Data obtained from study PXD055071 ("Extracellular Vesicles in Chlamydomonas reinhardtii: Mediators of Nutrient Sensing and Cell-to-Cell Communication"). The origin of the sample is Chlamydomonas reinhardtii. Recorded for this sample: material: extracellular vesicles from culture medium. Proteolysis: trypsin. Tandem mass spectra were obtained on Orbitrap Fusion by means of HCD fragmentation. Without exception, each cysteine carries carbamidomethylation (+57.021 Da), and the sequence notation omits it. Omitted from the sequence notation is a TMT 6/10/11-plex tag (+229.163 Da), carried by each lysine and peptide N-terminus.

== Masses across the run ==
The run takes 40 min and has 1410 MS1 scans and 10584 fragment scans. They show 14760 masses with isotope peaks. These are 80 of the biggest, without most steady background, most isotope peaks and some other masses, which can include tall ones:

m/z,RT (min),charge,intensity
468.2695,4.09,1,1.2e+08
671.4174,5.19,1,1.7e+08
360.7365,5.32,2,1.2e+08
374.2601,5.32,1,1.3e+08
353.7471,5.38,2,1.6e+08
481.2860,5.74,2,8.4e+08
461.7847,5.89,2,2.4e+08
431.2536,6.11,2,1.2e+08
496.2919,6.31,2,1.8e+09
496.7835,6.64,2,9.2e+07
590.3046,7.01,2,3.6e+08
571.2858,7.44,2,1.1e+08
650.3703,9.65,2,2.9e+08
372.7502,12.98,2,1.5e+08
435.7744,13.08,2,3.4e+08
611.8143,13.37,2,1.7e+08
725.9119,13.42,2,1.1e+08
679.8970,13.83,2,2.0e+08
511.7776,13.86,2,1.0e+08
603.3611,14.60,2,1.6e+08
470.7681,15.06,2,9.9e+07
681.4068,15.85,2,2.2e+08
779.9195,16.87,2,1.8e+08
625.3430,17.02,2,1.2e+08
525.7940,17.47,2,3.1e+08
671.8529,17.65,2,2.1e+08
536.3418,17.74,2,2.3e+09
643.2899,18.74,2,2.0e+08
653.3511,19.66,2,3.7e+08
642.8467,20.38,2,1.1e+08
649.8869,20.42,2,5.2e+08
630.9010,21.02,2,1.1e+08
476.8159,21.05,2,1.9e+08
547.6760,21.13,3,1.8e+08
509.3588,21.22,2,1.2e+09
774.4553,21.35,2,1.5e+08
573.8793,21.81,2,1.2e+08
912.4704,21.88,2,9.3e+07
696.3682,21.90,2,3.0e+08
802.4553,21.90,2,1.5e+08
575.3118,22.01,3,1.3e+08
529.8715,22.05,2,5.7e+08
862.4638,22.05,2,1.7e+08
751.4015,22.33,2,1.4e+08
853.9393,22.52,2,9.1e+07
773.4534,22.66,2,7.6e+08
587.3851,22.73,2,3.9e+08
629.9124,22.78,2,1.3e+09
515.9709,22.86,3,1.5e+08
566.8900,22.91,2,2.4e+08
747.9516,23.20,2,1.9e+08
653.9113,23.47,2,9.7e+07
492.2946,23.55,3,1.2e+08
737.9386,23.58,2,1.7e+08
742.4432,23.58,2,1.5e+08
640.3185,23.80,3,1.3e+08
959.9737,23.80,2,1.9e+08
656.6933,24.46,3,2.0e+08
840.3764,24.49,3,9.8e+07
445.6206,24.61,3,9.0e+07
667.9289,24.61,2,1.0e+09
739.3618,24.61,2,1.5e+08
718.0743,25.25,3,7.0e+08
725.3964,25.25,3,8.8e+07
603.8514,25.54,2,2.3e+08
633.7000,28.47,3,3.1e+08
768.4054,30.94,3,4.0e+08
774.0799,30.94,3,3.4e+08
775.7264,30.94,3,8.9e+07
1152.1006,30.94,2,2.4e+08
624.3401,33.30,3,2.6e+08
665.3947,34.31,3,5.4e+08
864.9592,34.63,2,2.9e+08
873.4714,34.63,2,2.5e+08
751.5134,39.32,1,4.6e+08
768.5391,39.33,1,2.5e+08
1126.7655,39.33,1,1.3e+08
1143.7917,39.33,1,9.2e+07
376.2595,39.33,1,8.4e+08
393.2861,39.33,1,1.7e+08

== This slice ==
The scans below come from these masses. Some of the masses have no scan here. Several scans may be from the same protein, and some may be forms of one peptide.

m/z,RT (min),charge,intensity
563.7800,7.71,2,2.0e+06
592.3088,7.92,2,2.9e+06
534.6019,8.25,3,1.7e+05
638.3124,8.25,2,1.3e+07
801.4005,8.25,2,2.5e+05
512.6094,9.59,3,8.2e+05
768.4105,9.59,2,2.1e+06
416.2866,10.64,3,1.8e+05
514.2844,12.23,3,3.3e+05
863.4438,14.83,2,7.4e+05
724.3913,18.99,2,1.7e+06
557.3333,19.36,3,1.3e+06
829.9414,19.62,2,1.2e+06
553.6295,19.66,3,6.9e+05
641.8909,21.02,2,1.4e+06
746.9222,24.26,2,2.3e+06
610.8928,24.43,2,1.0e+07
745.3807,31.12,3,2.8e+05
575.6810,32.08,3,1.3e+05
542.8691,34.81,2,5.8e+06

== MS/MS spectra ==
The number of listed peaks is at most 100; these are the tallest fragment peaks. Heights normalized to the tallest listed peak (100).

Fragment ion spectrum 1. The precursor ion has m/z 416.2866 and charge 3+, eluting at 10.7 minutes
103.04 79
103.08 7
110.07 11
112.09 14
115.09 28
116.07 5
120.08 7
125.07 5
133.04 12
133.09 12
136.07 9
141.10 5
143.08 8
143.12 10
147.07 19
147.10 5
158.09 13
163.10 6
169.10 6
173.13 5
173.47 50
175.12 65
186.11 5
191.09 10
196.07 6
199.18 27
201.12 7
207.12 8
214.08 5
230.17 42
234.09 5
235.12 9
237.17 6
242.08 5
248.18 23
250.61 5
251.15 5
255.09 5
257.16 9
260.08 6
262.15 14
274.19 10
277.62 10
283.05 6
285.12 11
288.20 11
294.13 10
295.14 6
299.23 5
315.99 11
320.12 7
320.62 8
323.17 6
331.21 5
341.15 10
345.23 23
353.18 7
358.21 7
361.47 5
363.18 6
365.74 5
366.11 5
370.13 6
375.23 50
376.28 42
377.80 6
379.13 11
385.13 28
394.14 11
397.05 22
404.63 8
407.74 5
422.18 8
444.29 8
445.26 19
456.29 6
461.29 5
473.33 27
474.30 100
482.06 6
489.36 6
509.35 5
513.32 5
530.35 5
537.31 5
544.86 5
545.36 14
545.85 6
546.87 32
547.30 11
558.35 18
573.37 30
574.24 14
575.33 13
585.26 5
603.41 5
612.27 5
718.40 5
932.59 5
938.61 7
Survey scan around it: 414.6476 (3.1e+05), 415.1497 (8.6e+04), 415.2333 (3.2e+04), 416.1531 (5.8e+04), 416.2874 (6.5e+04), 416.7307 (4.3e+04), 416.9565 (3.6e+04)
Peptide matches: none found

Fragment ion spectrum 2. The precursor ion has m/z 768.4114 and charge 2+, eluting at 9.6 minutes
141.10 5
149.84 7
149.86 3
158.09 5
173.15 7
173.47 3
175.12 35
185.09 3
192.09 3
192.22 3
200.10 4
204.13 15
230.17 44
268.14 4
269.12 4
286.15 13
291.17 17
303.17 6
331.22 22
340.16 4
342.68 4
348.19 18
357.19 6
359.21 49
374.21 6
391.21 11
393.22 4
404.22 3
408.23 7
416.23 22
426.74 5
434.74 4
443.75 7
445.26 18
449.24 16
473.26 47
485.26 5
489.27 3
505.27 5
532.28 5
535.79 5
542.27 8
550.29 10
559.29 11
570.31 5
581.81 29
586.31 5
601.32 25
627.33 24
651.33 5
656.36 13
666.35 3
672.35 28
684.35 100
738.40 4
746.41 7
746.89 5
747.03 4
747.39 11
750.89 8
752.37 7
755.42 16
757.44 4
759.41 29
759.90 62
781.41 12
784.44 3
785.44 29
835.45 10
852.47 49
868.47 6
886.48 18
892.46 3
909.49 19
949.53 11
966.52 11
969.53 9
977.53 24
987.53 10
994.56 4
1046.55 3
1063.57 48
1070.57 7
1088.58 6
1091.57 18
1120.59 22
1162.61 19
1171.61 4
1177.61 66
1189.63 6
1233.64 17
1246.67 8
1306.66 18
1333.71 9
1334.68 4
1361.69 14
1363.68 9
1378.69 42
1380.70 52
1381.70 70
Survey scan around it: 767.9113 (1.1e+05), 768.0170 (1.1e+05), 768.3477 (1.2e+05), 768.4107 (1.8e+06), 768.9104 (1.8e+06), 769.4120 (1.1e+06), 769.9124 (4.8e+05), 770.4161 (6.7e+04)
Peptide matches: {"EGGPGGPPVNAAQR": 0.99}
Protein: Pherophorin domain-containing protein (CHLRE_01g047265v5, A0A2K3E7T6)
Interpreted peaks:
684.35 b6
1177.61 y13
759.90 p-NH3²⁺
359.21 b1
852.47 y8
1063.57 y11
473.26 b3
230.17 whole tag
175.12 y1
759.41 p-H2O²⁺
977.53 b9
627.33 b5
1120.59 y12
416.23 b2
331.22 a1
909.49 y9
1162.61 b11
1091.57 b10
445.26 y4
1233.64 b12
755.42 y7
1361.69 b13
656.36 a6
286.15 y2-NH3
781.41 b7
966.52 y10
949.53 a9
559.29 y5
835.45 y8-NH3
1333.71 a13
542.27 y5-NH3
408.23 PPVN internal
303.17 y2
374.21 y3
357.19 y3-NH3
426.74 y8²⁺
158.09 y1-NH3
532.28 y11²⁺
570.31 b4
269.12 GGPG internal
200.10 AQ internal
738.40 y7-NH3
666.35 b6-H2O
892.46 y9-NH3
1046.55 y11-NH3

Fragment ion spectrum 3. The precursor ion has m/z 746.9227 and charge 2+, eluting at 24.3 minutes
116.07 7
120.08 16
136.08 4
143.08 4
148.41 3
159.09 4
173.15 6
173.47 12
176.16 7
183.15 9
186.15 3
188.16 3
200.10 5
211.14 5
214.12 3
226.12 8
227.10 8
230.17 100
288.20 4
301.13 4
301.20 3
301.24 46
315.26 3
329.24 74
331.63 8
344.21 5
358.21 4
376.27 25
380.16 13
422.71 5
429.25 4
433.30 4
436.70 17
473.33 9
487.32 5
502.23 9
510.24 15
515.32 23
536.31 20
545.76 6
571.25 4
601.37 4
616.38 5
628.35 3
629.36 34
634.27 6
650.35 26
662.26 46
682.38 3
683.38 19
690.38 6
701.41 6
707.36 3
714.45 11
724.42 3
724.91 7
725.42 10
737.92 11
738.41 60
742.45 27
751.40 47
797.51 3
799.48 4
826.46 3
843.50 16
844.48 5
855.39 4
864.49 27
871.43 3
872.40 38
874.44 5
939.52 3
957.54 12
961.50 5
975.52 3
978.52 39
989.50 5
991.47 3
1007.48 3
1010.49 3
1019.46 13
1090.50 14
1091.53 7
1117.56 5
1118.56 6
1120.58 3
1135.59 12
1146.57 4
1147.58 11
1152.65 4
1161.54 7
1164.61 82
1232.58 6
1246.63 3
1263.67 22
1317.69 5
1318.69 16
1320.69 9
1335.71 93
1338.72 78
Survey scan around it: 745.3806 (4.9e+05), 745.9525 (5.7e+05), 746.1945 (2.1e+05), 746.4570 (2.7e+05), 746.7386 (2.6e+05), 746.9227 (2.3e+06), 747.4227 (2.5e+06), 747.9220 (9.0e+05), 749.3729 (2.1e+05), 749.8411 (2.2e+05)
Peptide matches: {"VWNLTNCK": 0.99}
Protein: Small ribosomal subunit protein RACK1 (GBLP, P25387)
Interpreted peaks:
230.17 whole tag
1164.61 y7
329.24 b1
738.41 p-NH3²⁺
751.40 y4
301.24 a1
978.52 y6
629.36 b3
742.45 b4
864.49 y5
650.35 y3
376.27 y1
515.32 b2
536.31 y2
843.50 b5
957.54 b6
737.92 p-H2O²⁺
1147.58 y7-NH3
714.45 a4
725.42 b4-NH3
1118.56 b7+i
1117.56 b7
487.32 a2
961.50 y6-NH3
301.13 WN internal
601.37 a3
159.09 immonium W
939.52 b6-H2O

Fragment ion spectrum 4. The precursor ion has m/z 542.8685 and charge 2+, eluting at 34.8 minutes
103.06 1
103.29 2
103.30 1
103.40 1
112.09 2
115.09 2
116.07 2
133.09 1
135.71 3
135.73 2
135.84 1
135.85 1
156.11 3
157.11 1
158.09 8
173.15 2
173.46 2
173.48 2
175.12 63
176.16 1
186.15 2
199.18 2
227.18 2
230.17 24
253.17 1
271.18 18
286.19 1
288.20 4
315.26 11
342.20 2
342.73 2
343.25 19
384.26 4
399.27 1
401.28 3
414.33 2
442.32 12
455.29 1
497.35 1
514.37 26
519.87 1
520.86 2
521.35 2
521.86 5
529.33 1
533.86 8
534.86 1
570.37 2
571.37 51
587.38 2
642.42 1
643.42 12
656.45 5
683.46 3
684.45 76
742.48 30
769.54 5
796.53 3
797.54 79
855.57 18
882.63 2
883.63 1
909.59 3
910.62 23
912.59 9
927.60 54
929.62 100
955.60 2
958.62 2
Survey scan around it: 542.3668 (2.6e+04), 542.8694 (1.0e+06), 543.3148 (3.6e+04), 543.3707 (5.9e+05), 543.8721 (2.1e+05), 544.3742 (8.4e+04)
Peptide matches: {"LVELLLR": 0.98}
Protein: Uncharacterized protein (CHLRE_17g735350v5, A0A2K3CRC2)
Interpreted peaks:
797.54 b5
684.45 b4
175.12 y1
571.37 b3
742.48 y6
514.37 y4
230.17 whole tag
910.62 b6
343.25 b1
271.18 y2-NH3
442.32 b2
643.42 y5
315.26 a1
158.09 y1-NH3
533.86 p-H2O²⁺
656.45 a4
769.54 a5
288.20 y2
384.26 y3-NH3
401.28 y3
112.09 immonium R-NH3
227.18 LL internal
414.33 a2
199.18 LL-CO internal
342.20 VEL internal
455.29 VELL internal
157.11 y1-H2O
497.35 y4-NH3

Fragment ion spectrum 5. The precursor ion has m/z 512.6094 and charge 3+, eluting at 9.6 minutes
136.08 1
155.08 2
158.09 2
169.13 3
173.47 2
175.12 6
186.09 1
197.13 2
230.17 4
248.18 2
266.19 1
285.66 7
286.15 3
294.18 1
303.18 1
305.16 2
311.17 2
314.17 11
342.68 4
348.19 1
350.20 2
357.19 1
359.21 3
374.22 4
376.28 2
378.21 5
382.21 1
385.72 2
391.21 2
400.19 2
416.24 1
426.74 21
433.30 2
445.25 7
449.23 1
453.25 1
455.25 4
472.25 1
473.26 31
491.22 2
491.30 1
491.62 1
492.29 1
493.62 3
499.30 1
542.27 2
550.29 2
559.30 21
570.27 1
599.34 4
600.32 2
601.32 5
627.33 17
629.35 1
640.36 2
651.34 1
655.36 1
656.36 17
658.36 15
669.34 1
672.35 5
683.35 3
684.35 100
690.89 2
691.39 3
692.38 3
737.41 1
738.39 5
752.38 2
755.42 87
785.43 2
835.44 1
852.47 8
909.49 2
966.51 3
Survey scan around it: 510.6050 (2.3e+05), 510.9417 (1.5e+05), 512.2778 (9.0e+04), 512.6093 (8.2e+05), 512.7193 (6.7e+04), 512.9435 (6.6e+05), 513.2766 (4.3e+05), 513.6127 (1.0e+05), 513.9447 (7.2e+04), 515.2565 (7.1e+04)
The same neutral mass as scan 2, in a different charge state and at about the same time. The peaks in common include scan 2's y3, y4, y5, y7, y8, y8²⁺, y9 and y10.
Peptide matches: {"EGGPGGPPVNAAQR": 0.99}
Protein: Pherophorin domain-containing protein (CHLRE_01g047265v5, A0A2K3E7T6)
Interpreted peaks:
684.35 b6
755.42 y7
473.26 b3
559.30 y5
426.74 y8²⁺
656.36 a6
627.33 b5
658.36 y6
852.47 y8
445.25 y4
175.12 y1
378.21 y7²⁺
738.39 y7-NH3
455.25 y9²⁺
230.17 whole tag
599.34 a5
374.22 y3
966.51 y10
169.13 PV-CO internal
286.15 y2-NH3
359.21 b1
909.49 y9
542.27 y5-NH3
311.17 PVN internal
158.09 y1-NH3
155.08 GP internal
197.13 PV internal
416.24 b2
294.18 PPV internal
382.21 PVNA internal
453.25 PVNAA internal
835.44 y8-NH3
186.09 NA internal
303.18 y2
357.19 y3-NH3

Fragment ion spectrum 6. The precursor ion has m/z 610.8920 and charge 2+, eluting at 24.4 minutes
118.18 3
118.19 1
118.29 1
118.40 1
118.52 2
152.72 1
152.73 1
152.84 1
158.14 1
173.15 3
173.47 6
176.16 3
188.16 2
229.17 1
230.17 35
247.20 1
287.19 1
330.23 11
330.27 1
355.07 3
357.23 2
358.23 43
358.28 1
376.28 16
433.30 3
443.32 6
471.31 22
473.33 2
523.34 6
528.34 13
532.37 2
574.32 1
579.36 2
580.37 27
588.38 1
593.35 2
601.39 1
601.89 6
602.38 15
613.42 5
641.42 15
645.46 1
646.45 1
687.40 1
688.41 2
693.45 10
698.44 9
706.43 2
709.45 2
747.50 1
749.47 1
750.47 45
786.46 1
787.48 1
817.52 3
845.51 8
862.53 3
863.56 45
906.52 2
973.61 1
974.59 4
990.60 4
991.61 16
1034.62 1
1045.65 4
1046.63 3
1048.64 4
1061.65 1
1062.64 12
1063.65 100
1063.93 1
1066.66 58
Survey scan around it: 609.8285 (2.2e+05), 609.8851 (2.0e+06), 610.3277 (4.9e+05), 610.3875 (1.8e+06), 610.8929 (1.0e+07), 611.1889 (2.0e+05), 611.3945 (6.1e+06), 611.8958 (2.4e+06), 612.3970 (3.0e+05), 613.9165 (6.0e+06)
Peptide matches: {"QIGLGFK": 0.99}
Protein: Small ribosomal subunit protein uS17 N-terminal domain-containing protein (CHLRE_12g514500v5, A8JHC3)
Interpreted peaks:
750.47 y5
863.56 y6
358.23 b1
230.17 whole tag
580.37 y3
471.31 b2
376.28 y1
641.42 b4
602.38 p-NH3²⁺
528.34 b3
330.23 a1
693.45 y4
698.44 b5
845.51 b6
443.32 a2
601.89 p-H2O²⁺
523.34 y2
613.42 a4
817.52 a6

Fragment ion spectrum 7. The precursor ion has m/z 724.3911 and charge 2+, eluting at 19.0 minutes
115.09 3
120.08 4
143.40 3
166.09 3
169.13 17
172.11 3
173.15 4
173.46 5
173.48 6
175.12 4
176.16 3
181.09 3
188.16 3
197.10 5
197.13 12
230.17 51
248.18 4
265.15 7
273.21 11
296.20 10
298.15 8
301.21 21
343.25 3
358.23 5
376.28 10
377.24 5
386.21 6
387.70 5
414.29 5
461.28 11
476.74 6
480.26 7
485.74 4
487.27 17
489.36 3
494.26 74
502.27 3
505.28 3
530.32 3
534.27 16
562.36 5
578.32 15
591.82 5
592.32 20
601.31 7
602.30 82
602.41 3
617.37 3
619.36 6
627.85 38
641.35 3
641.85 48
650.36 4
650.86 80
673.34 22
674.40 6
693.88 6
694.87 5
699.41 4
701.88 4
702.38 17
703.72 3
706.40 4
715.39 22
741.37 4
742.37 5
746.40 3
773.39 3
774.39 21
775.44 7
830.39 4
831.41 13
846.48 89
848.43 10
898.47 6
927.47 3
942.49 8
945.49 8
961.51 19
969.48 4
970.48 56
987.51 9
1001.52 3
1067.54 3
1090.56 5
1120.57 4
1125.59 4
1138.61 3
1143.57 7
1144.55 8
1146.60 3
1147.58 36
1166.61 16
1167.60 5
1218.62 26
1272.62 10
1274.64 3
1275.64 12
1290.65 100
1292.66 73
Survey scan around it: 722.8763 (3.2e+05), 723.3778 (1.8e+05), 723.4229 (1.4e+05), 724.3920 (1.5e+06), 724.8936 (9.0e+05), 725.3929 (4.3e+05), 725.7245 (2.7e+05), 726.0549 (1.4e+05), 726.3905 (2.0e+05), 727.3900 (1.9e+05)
Peptide matches: {"AGEDATGRPVVF": 0.99}
Protein: Pherophorin domain-containing protein (CHLRE_01g047265v5, A0A2K3E7T6)
Interpreted peaks:
846.48 y8
602.30 b4
494.26 b8²⁺
970.48 b8-NH3
230.17 whole tag
641.85 b11²⁺
1147.58 y11
673.34 b5
715.39 p-H2O²⁺
301.21 b1
774.39 b6
592.32 b10²⁺
961.51 y9
169.13 PV-CO internal
487.27 b3
534.27 b9-NH3²⁺
1166.61 b10-NH3
831.41 b7
197.13 PV internal
461.28 y4
273.21 a1
296.20 PVV internal
987.51 b8
265.15 y2
386.21 ATGR internal
674.40 y6
1090.56 y10
358.23 b2
485.74 b8-NH3²⁺
120.08 immonium F
166.09 y1
1067.54 b9-NH3

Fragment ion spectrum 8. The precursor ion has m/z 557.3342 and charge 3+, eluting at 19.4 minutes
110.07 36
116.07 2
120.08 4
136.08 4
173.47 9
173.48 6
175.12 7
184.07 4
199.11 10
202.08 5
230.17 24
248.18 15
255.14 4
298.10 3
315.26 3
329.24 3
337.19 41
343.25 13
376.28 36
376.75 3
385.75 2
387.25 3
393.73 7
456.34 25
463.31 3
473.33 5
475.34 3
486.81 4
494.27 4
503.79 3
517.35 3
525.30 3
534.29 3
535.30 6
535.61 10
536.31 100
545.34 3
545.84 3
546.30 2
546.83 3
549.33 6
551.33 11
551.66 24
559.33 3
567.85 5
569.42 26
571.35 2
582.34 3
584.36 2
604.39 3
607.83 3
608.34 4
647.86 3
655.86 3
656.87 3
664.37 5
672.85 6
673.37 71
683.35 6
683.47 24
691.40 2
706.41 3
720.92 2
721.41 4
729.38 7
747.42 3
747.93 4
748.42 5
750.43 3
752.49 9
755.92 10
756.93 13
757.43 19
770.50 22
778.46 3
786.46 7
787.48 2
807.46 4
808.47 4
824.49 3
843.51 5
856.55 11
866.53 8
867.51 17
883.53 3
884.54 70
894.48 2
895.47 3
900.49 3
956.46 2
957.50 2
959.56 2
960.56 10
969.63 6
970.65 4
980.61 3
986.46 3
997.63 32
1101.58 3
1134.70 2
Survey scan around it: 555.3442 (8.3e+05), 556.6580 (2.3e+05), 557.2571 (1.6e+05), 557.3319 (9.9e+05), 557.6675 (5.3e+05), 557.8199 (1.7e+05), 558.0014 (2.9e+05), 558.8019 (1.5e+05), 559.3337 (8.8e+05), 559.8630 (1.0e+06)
Peptide matches: {"IIINSNIHCK": 0.99}
Protein: Pherophorin domain-containing protein (CHLRE_01g047265v5, A0A2K3E7T6)
Interpreted peaks:
536.31 y2
673.37 y3
884.54 b6
337.19 y3²⁺
376.28 y1
110.07 immonium H
997.63 b7
569.42 b3
456.34 b2
551.66 p-NH3³⁺
683.47 b4
230.17 whole tag
770.50 b5
867.51 b6-NH3
343.25 b1
856.55 a6
551.33 p-H2O³⁺
752.49 b5-H2O
866.53 b6-H2O
786.46 y4
393.73 y4²⁺
969.63 a7
567.85 b8²⁺
664.37 y9²⁺
202.08 NS internal
494.27 y6²⁺
608.34 y8²⁺+i
184.07 NS-H2O internal
559.33 b8-NH3²⁺
980.61 b7-NH3
607.83 y8²⁺
900.49 y5
655.86 y9-NH3²⁺
315.26 a1
298.10 HC internal
647.86 b9²⁺
1101.58 y7

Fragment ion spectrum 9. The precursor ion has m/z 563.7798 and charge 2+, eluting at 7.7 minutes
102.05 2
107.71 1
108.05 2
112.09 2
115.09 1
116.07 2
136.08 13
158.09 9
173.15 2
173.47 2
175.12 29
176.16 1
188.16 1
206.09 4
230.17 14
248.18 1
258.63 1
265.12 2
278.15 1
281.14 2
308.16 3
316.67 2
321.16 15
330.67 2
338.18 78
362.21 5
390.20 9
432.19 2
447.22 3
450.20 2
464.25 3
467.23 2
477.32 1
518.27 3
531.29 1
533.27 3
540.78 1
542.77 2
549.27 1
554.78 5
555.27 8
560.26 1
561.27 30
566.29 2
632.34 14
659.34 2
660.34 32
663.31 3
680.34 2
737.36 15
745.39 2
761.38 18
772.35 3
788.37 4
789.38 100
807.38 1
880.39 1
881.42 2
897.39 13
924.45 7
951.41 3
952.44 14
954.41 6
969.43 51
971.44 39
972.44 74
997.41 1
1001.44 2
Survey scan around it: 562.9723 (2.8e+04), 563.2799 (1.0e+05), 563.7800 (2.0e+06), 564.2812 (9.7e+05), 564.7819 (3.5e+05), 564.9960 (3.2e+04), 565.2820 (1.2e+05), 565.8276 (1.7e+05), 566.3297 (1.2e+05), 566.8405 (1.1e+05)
Peptide matches: {"CGNVEYR": 0.99}
Protein: C2 domain-containing protein (CHLRE_06g305750v5, A0A2K3DRB3)
Interpreted peaks:
789.38 b5
338.18 y2
660.34 b4
561.27 b3
175.12 y1
761.38 a5
321.16 y2-NH3
737.36 y6
632.34 a4
230.17 whole tag
952.44 b6
136.08 immonium Y
390.20 b1
158.09 y1-NH3
555.27 p-NH3²⁺
924.45 a6
554.78 p-H2O²⁺
362.21 a1
772.35 b5-NH3
533.27 a3
663.31 y5-NH3
447.22 b2
102.05 immonium E
566.29 y4
112.09 immonium R-NH3
680.34 y5
467.23 y3
450.20 y3-NH3
549.27 y4-NH3

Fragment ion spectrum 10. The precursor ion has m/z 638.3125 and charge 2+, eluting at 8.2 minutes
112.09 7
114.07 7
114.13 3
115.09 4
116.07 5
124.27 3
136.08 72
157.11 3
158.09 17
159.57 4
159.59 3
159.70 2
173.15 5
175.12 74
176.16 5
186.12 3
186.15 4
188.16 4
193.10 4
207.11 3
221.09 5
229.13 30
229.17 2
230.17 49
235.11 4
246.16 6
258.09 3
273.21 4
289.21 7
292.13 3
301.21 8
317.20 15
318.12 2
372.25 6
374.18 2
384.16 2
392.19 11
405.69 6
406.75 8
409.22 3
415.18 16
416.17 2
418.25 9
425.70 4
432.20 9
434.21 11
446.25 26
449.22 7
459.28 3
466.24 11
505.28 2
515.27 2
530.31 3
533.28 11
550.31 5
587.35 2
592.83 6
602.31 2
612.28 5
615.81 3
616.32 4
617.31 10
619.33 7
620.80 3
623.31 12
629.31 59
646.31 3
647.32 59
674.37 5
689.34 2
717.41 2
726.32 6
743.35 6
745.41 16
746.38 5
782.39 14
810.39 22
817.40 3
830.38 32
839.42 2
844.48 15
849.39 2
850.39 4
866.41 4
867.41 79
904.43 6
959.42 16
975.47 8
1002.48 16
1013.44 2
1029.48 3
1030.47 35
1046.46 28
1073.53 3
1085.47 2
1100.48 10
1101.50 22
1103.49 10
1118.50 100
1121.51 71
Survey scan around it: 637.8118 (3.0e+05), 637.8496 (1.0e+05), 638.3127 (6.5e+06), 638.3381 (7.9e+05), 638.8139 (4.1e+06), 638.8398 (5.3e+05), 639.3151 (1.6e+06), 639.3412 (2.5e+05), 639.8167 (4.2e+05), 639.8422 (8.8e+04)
Peptide matches: {"SESNYGYAR": 0.99}
Protein: Small ribosomal subunit protein RACK1 (GBLP, P25387)
Interpreted peaks:
867.41 b6
175.12 y1
136.08 immonium Y
629.31 y5
647.32 b4
230.17 whole tag
1030.47 b7
830.38 y7
229.13 y2-NH3
446.25 b2
1101.50 b8
810.39 b5
158.09 y1-NH3
959.42 y8
1002.48 a7
317.20 b1
782.39 a5
392.19 y3-NH3
533.28 b3
466.24 y4
418.25 a2
449.22 y4-NH3
289.21 a1
619.33 a4
112.09 immonium R-NH3
246.16 y2
743.35 y6
726.32 y6-NH3
612.28 y5-NH3
221.09 YG internal
850.39 b6-NH3
193.10 YG-CO internal
235.11 YA internal
207.11 YA-CO internal
157.11 y1-H2O
409.22 y3
292.13 GYA internal
505.28 a3
849.39 b6-H2O
384.16 YGY internal
1013.44 b7-NH3
515.27 b3-H2O

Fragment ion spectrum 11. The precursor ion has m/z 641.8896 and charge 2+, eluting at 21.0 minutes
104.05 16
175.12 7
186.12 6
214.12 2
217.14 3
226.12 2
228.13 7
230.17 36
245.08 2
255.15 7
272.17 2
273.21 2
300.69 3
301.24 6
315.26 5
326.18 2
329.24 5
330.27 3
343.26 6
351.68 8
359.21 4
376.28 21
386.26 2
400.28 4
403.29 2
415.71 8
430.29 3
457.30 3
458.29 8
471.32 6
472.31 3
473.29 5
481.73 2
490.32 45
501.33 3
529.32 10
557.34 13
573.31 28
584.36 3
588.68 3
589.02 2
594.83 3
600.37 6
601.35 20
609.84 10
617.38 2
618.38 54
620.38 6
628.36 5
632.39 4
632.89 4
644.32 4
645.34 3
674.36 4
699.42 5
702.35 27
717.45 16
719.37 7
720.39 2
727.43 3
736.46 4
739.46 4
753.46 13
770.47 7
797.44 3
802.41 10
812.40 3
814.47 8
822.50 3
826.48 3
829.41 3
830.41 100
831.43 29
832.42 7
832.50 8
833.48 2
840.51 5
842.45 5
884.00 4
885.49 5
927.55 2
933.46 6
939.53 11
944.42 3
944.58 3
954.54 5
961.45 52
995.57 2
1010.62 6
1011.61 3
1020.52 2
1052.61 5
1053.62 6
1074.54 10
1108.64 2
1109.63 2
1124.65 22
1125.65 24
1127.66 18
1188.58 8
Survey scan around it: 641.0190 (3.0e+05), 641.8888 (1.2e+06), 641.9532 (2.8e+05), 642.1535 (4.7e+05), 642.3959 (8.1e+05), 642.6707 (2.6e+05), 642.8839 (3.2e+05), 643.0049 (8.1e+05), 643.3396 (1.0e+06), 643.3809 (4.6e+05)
Peptide matches: {"VQLEAPQLR": 0.70, "LGEPLTVAPR with an M+1 precursor": 0.10}
Protein: riboflavin kinase (CHLRE_01g025250v5, A0A2K3E6B3), if the peptide is right
Interpreted peaks (first sequence):
230.17 whole tag
175.12 y1
770.47 b5
301.24 a1
699.42 b4
329.24 b1
954.54 y8
632.89 p-H2O²⁺
584.36 y5
457.30 b2
826.48 y7
995.57 b7
1108.64 b8

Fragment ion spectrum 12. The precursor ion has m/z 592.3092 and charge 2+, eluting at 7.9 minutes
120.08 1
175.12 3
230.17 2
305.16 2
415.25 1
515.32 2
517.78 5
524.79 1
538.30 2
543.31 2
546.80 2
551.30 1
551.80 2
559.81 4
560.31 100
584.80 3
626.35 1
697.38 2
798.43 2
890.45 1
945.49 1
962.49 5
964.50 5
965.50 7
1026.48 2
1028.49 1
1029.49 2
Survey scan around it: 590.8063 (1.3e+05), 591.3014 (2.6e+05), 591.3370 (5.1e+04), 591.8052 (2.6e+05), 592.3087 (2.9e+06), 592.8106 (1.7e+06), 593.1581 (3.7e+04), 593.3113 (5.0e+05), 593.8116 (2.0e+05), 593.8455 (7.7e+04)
Peptide matches: {"GQQM[+15.9949]ATFR": 0.90}
Protein: Pherophorin domain-containing protein (CHLRE_01g047265v5, A0A2K3E7T6)
Interpreted peaks:
560.31 p-CH4SO²⁺
175.12 y1
515.32 a3
798.43 b6-CH4SO
543.31 b3
697.38 b5-CH4SO
230.17 whole tag
305.16 y2-NH3
626.35 b4-CH4SO
120.08 immonium F
415.25 b2

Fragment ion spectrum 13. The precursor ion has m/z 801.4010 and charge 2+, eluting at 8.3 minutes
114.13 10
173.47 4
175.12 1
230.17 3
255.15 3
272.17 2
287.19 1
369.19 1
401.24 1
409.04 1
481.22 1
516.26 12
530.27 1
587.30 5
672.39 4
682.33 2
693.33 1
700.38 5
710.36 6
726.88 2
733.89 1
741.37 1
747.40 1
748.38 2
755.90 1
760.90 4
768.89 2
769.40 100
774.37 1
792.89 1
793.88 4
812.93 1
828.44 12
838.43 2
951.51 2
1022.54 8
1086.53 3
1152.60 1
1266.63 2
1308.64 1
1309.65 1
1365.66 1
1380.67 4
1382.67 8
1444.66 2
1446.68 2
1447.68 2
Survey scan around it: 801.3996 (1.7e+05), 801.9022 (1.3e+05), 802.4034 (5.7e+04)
Peptide matches: {"GNDAIQPM[+15.9949]GSNPR": 0.99}
Protein: Uncharacterized protein (CHLRE_17g723950v5, A0A2K3CQJ3)
Interpreted peaks:
769.40 p-CH4SO²⁺
516.26 b3
828.44 b6
1022.54 y10-CH4SO
710.36 y7-CH4SO
700.38 b5
587.30 b4
672.39 a5
230.17 whole tag
255.15 y2-NH3
1086.53 y10
272.17 y2
1266.63 b11-CH4SO
951.51 y9-CH4SO
401.24 b2
792.89 p-NH3²⁺
530.27 y5
774.37 y7
175.12 y1
287.19 b1
369.19 y3-NH3

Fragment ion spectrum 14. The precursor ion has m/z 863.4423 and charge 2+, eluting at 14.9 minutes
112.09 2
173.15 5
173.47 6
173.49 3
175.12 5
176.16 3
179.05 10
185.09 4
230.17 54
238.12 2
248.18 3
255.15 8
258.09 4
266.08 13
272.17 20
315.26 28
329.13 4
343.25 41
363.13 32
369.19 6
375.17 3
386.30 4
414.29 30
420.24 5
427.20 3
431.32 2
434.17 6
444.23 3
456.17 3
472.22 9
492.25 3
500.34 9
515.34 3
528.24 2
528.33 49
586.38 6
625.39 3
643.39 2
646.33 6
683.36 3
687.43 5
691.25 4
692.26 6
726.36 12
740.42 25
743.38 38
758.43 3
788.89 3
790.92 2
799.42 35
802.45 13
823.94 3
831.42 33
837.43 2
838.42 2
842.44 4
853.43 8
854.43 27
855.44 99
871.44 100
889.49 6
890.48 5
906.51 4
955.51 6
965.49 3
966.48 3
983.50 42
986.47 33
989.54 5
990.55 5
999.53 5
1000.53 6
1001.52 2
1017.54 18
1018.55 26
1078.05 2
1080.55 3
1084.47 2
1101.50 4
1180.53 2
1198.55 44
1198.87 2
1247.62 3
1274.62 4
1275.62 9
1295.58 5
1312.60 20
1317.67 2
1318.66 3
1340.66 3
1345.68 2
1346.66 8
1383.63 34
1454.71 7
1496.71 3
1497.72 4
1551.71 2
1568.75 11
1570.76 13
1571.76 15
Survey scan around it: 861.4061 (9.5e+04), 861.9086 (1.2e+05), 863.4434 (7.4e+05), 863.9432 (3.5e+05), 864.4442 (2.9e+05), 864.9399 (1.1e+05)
Peptide matches: {"LANPGRDGSDGAGGPR": 0.35}
Protein: Protein kinase domain-containing protein (CHLRE_02g141946v5, A0A2K3E4B8), if the peptide is right
Interpreted peaks:
230.17 whole tag
528.33 b3
1198.55 y13
343.25 b1
1383.63 y15
414.29 b2
315.26 a1
854.43 p-H2O²⁺
1312.60 y14
272.17 y2
500.34 a3
255.15 y2-NH3
1454.71 b14
369.19 y4-NH3
1295.58 y14-NH3
175.12 y1
1101.50 y12
386.30 a2
1340.66 b12
1080.55 b9-NH3
625.39 b4
1084.47 y12-NH3
1180.53 y13-H2O
112.09 immonium R-NH3

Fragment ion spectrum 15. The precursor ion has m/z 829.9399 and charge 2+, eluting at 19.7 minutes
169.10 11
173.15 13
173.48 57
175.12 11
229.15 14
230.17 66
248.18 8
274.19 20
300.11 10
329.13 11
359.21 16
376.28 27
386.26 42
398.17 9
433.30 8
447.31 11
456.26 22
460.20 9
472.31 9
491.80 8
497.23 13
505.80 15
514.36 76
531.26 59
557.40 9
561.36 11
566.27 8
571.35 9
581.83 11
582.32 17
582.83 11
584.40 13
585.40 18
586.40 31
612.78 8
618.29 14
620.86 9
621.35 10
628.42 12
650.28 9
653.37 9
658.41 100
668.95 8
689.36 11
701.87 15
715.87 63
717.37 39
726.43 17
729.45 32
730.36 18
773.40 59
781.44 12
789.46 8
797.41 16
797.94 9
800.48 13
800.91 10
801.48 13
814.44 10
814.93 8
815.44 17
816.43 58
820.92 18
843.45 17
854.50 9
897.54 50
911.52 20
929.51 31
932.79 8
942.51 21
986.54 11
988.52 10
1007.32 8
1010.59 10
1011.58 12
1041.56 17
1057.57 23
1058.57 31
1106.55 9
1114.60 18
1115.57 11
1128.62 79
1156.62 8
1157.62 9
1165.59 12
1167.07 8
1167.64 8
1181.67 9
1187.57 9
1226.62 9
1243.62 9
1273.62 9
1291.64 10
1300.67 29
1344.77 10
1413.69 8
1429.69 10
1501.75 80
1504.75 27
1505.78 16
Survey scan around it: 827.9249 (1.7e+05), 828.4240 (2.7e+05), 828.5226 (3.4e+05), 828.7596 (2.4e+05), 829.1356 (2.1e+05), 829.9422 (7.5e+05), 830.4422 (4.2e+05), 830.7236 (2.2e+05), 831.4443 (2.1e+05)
Peptide matches: {"EGDSVVIGQCRPL": 0.99}
Protein: Small ribosomal subunit protein uS17 N-terminal domain-containing protein (CHLRE_12g514500v5, A8JHC3)
Interpreted peaks:
1128.62 y10
230.17 whole tag
715.87 b11²⁺
531.26 b3
816.43 b6
717.37 b5
929.51 b7
1300.67 y12
942.51 y8
911.52 b7-H2O
730.36 y6
820.92 p-H2O²⁺
1114.60 b9
843.45 y7
359.21 b1
618.29 b4
229.15 y2
689.36 a5
986.54 b8
1226.62 y11-NH3
1243.62 y11
1413.69 b11-NH3

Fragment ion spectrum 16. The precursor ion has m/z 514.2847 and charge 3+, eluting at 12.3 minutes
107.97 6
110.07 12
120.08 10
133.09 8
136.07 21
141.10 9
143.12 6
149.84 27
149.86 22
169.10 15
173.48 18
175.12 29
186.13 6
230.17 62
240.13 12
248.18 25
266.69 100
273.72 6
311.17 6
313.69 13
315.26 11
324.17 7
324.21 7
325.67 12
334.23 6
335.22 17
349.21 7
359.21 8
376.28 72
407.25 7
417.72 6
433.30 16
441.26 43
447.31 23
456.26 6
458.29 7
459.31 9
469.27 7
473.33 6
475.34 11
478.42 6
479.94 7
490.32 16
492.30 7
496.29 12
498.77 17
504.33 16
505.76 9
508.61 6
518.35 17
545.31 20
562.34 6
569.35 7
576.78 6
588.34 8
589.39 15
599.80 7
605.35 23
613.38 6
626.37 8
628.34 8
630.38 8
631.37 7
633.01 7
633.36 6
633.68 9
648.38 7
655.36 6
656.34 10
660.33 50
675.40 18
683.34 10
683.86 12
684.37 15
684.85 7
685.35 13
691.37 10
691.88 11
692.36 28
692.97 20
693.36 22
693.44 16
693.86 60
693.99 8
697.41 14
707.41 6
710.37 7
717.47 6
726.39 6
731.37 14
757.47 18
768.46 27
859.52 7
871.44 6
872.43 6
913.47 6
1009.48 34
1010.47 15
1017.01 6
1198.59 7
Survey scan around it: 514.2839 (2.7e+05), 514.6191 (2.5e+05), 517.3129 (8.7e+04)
Peptide matches: {"ISDDAYDKR": 0.99}
Protein: CAP-Gly domain-containing protein (CHLRE_15g636300v5, A0A2K3CWG9)
Interpreted peaks:
266.69 y2²⁺
230.17 whole tag
660.33 b4
441.26 y5²⁺
1009.48 b7
175.12 y1
136.07 immonium Y
545.31 b3
498.77 y6²⁺
731.37 b5
683.86 b8²⁺
315.26 a1
630.38 y3-NH3
324.21 y3²⁺
599.80 y8²⁺
1198.59 y8
508.61 p-NH3³⁺

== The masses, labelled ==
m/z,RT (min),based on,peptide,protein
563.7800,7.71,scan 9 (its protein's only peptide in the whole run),CGNVEYR,C2 domain-containing protein (A0A2K3DRB3) (rests on one peptide)
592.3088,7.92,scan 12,GQQM[+15.9949]ATFR,Pherophorin domain-containing protein (A0A2K3E7T6)
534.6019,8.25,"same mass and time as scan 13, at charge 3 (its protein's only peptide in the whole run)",GNDAIQPM[+15.9949]GSNPR,Uncharacterized protein (A0A2K3CQJ3) (rests on one peptide)
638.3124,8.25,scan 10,SESNYGYAR,GBLP
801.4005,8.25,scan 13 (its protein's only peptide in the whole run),GNDAIQPM[+15.9949]GSNPR,Uncharacterized protein (A0A2K3CQJ3) (rests on one peptide)
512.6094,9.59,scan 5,EGGPGGPPVNAAQR,Pherophorin domain-containing protein (A0A2K3E7T6)
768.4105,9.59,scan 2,EGGPGGPPVNAAQR,Pherophorin domain-containing protein (A0A2K3E7T6)
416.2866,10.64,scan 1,not assigned,-
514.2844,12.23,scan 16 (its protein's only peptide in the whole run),ISDDAYDKR,CAP-Gly domain-containing protein (A0A2K3CWG9) (rests on one peptide)
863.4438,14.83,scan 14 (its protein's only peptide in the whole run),LANPGRDGSDGAGGPR (only a guess),"Protein kinase domain-containing protein (A0A2K3E4B8), if the peptide is right (rests on one peptide)"
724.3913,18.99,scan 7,AGEDATGRPVVF,Pherophorin domain-containing protein (A0A2K3E7T6)
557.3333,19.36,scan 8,IIINSNIHCK,Pherophorin domain-containing protein (A0A2K3E7T6)
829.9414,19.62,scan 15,EGDSVVIGQCRPL,Small ribosomal subunit protein uS17 N-terminal domain-containing protein (A8JHC3)
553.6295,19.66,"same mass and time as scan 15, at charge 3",EGDSVVIGQCRPL,Small ribosomal subunit protein uS17 N-terminal domain-containing protein (A8JHC3)
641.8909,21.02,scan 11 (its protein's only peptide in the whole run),VQLEAPQLR (uncertain),"riboflavin kinase (A0A2K3E6B3), if the peptide is right (rests on one peptide)"
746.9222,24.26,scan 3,VWNLTNCK,GBLP
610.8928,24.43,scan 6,QIGLGFK,Small ribosomal subunit protein uS17 N-terminal domain-containing protein (A8JHC3)
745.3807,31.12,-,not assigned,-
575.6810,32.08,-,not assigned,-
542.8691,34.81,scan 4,LVELLLR,Uncharacterized protein (A0A2K3CRC2)

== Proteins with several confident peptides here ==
- Scans 2, 5, 7, 8 and 12: 4 peptides of Pherophorin domain-containing protein (CHLRE_01g047265v5, A0A2K3E7T6). These scans cover residues 421-432, 460-473, 1141-1150 and 1174-1181 of its 1294 residues.
- Scans 3 and 10: 2 peptides of Small ribosomal subunit protein RACK1 (GBLP, P25387). These scans cover residues 49-57 and 178-185 of its 318 residues.
- Scans 6 and 15: 2 peptides of Small ribosomal subunit protein uS17 N-terminal domain-containing protein (CHLRE_12g514500v5, A8JHC3). These scans cover residues 37-43 and 119-131 of its 156 residues.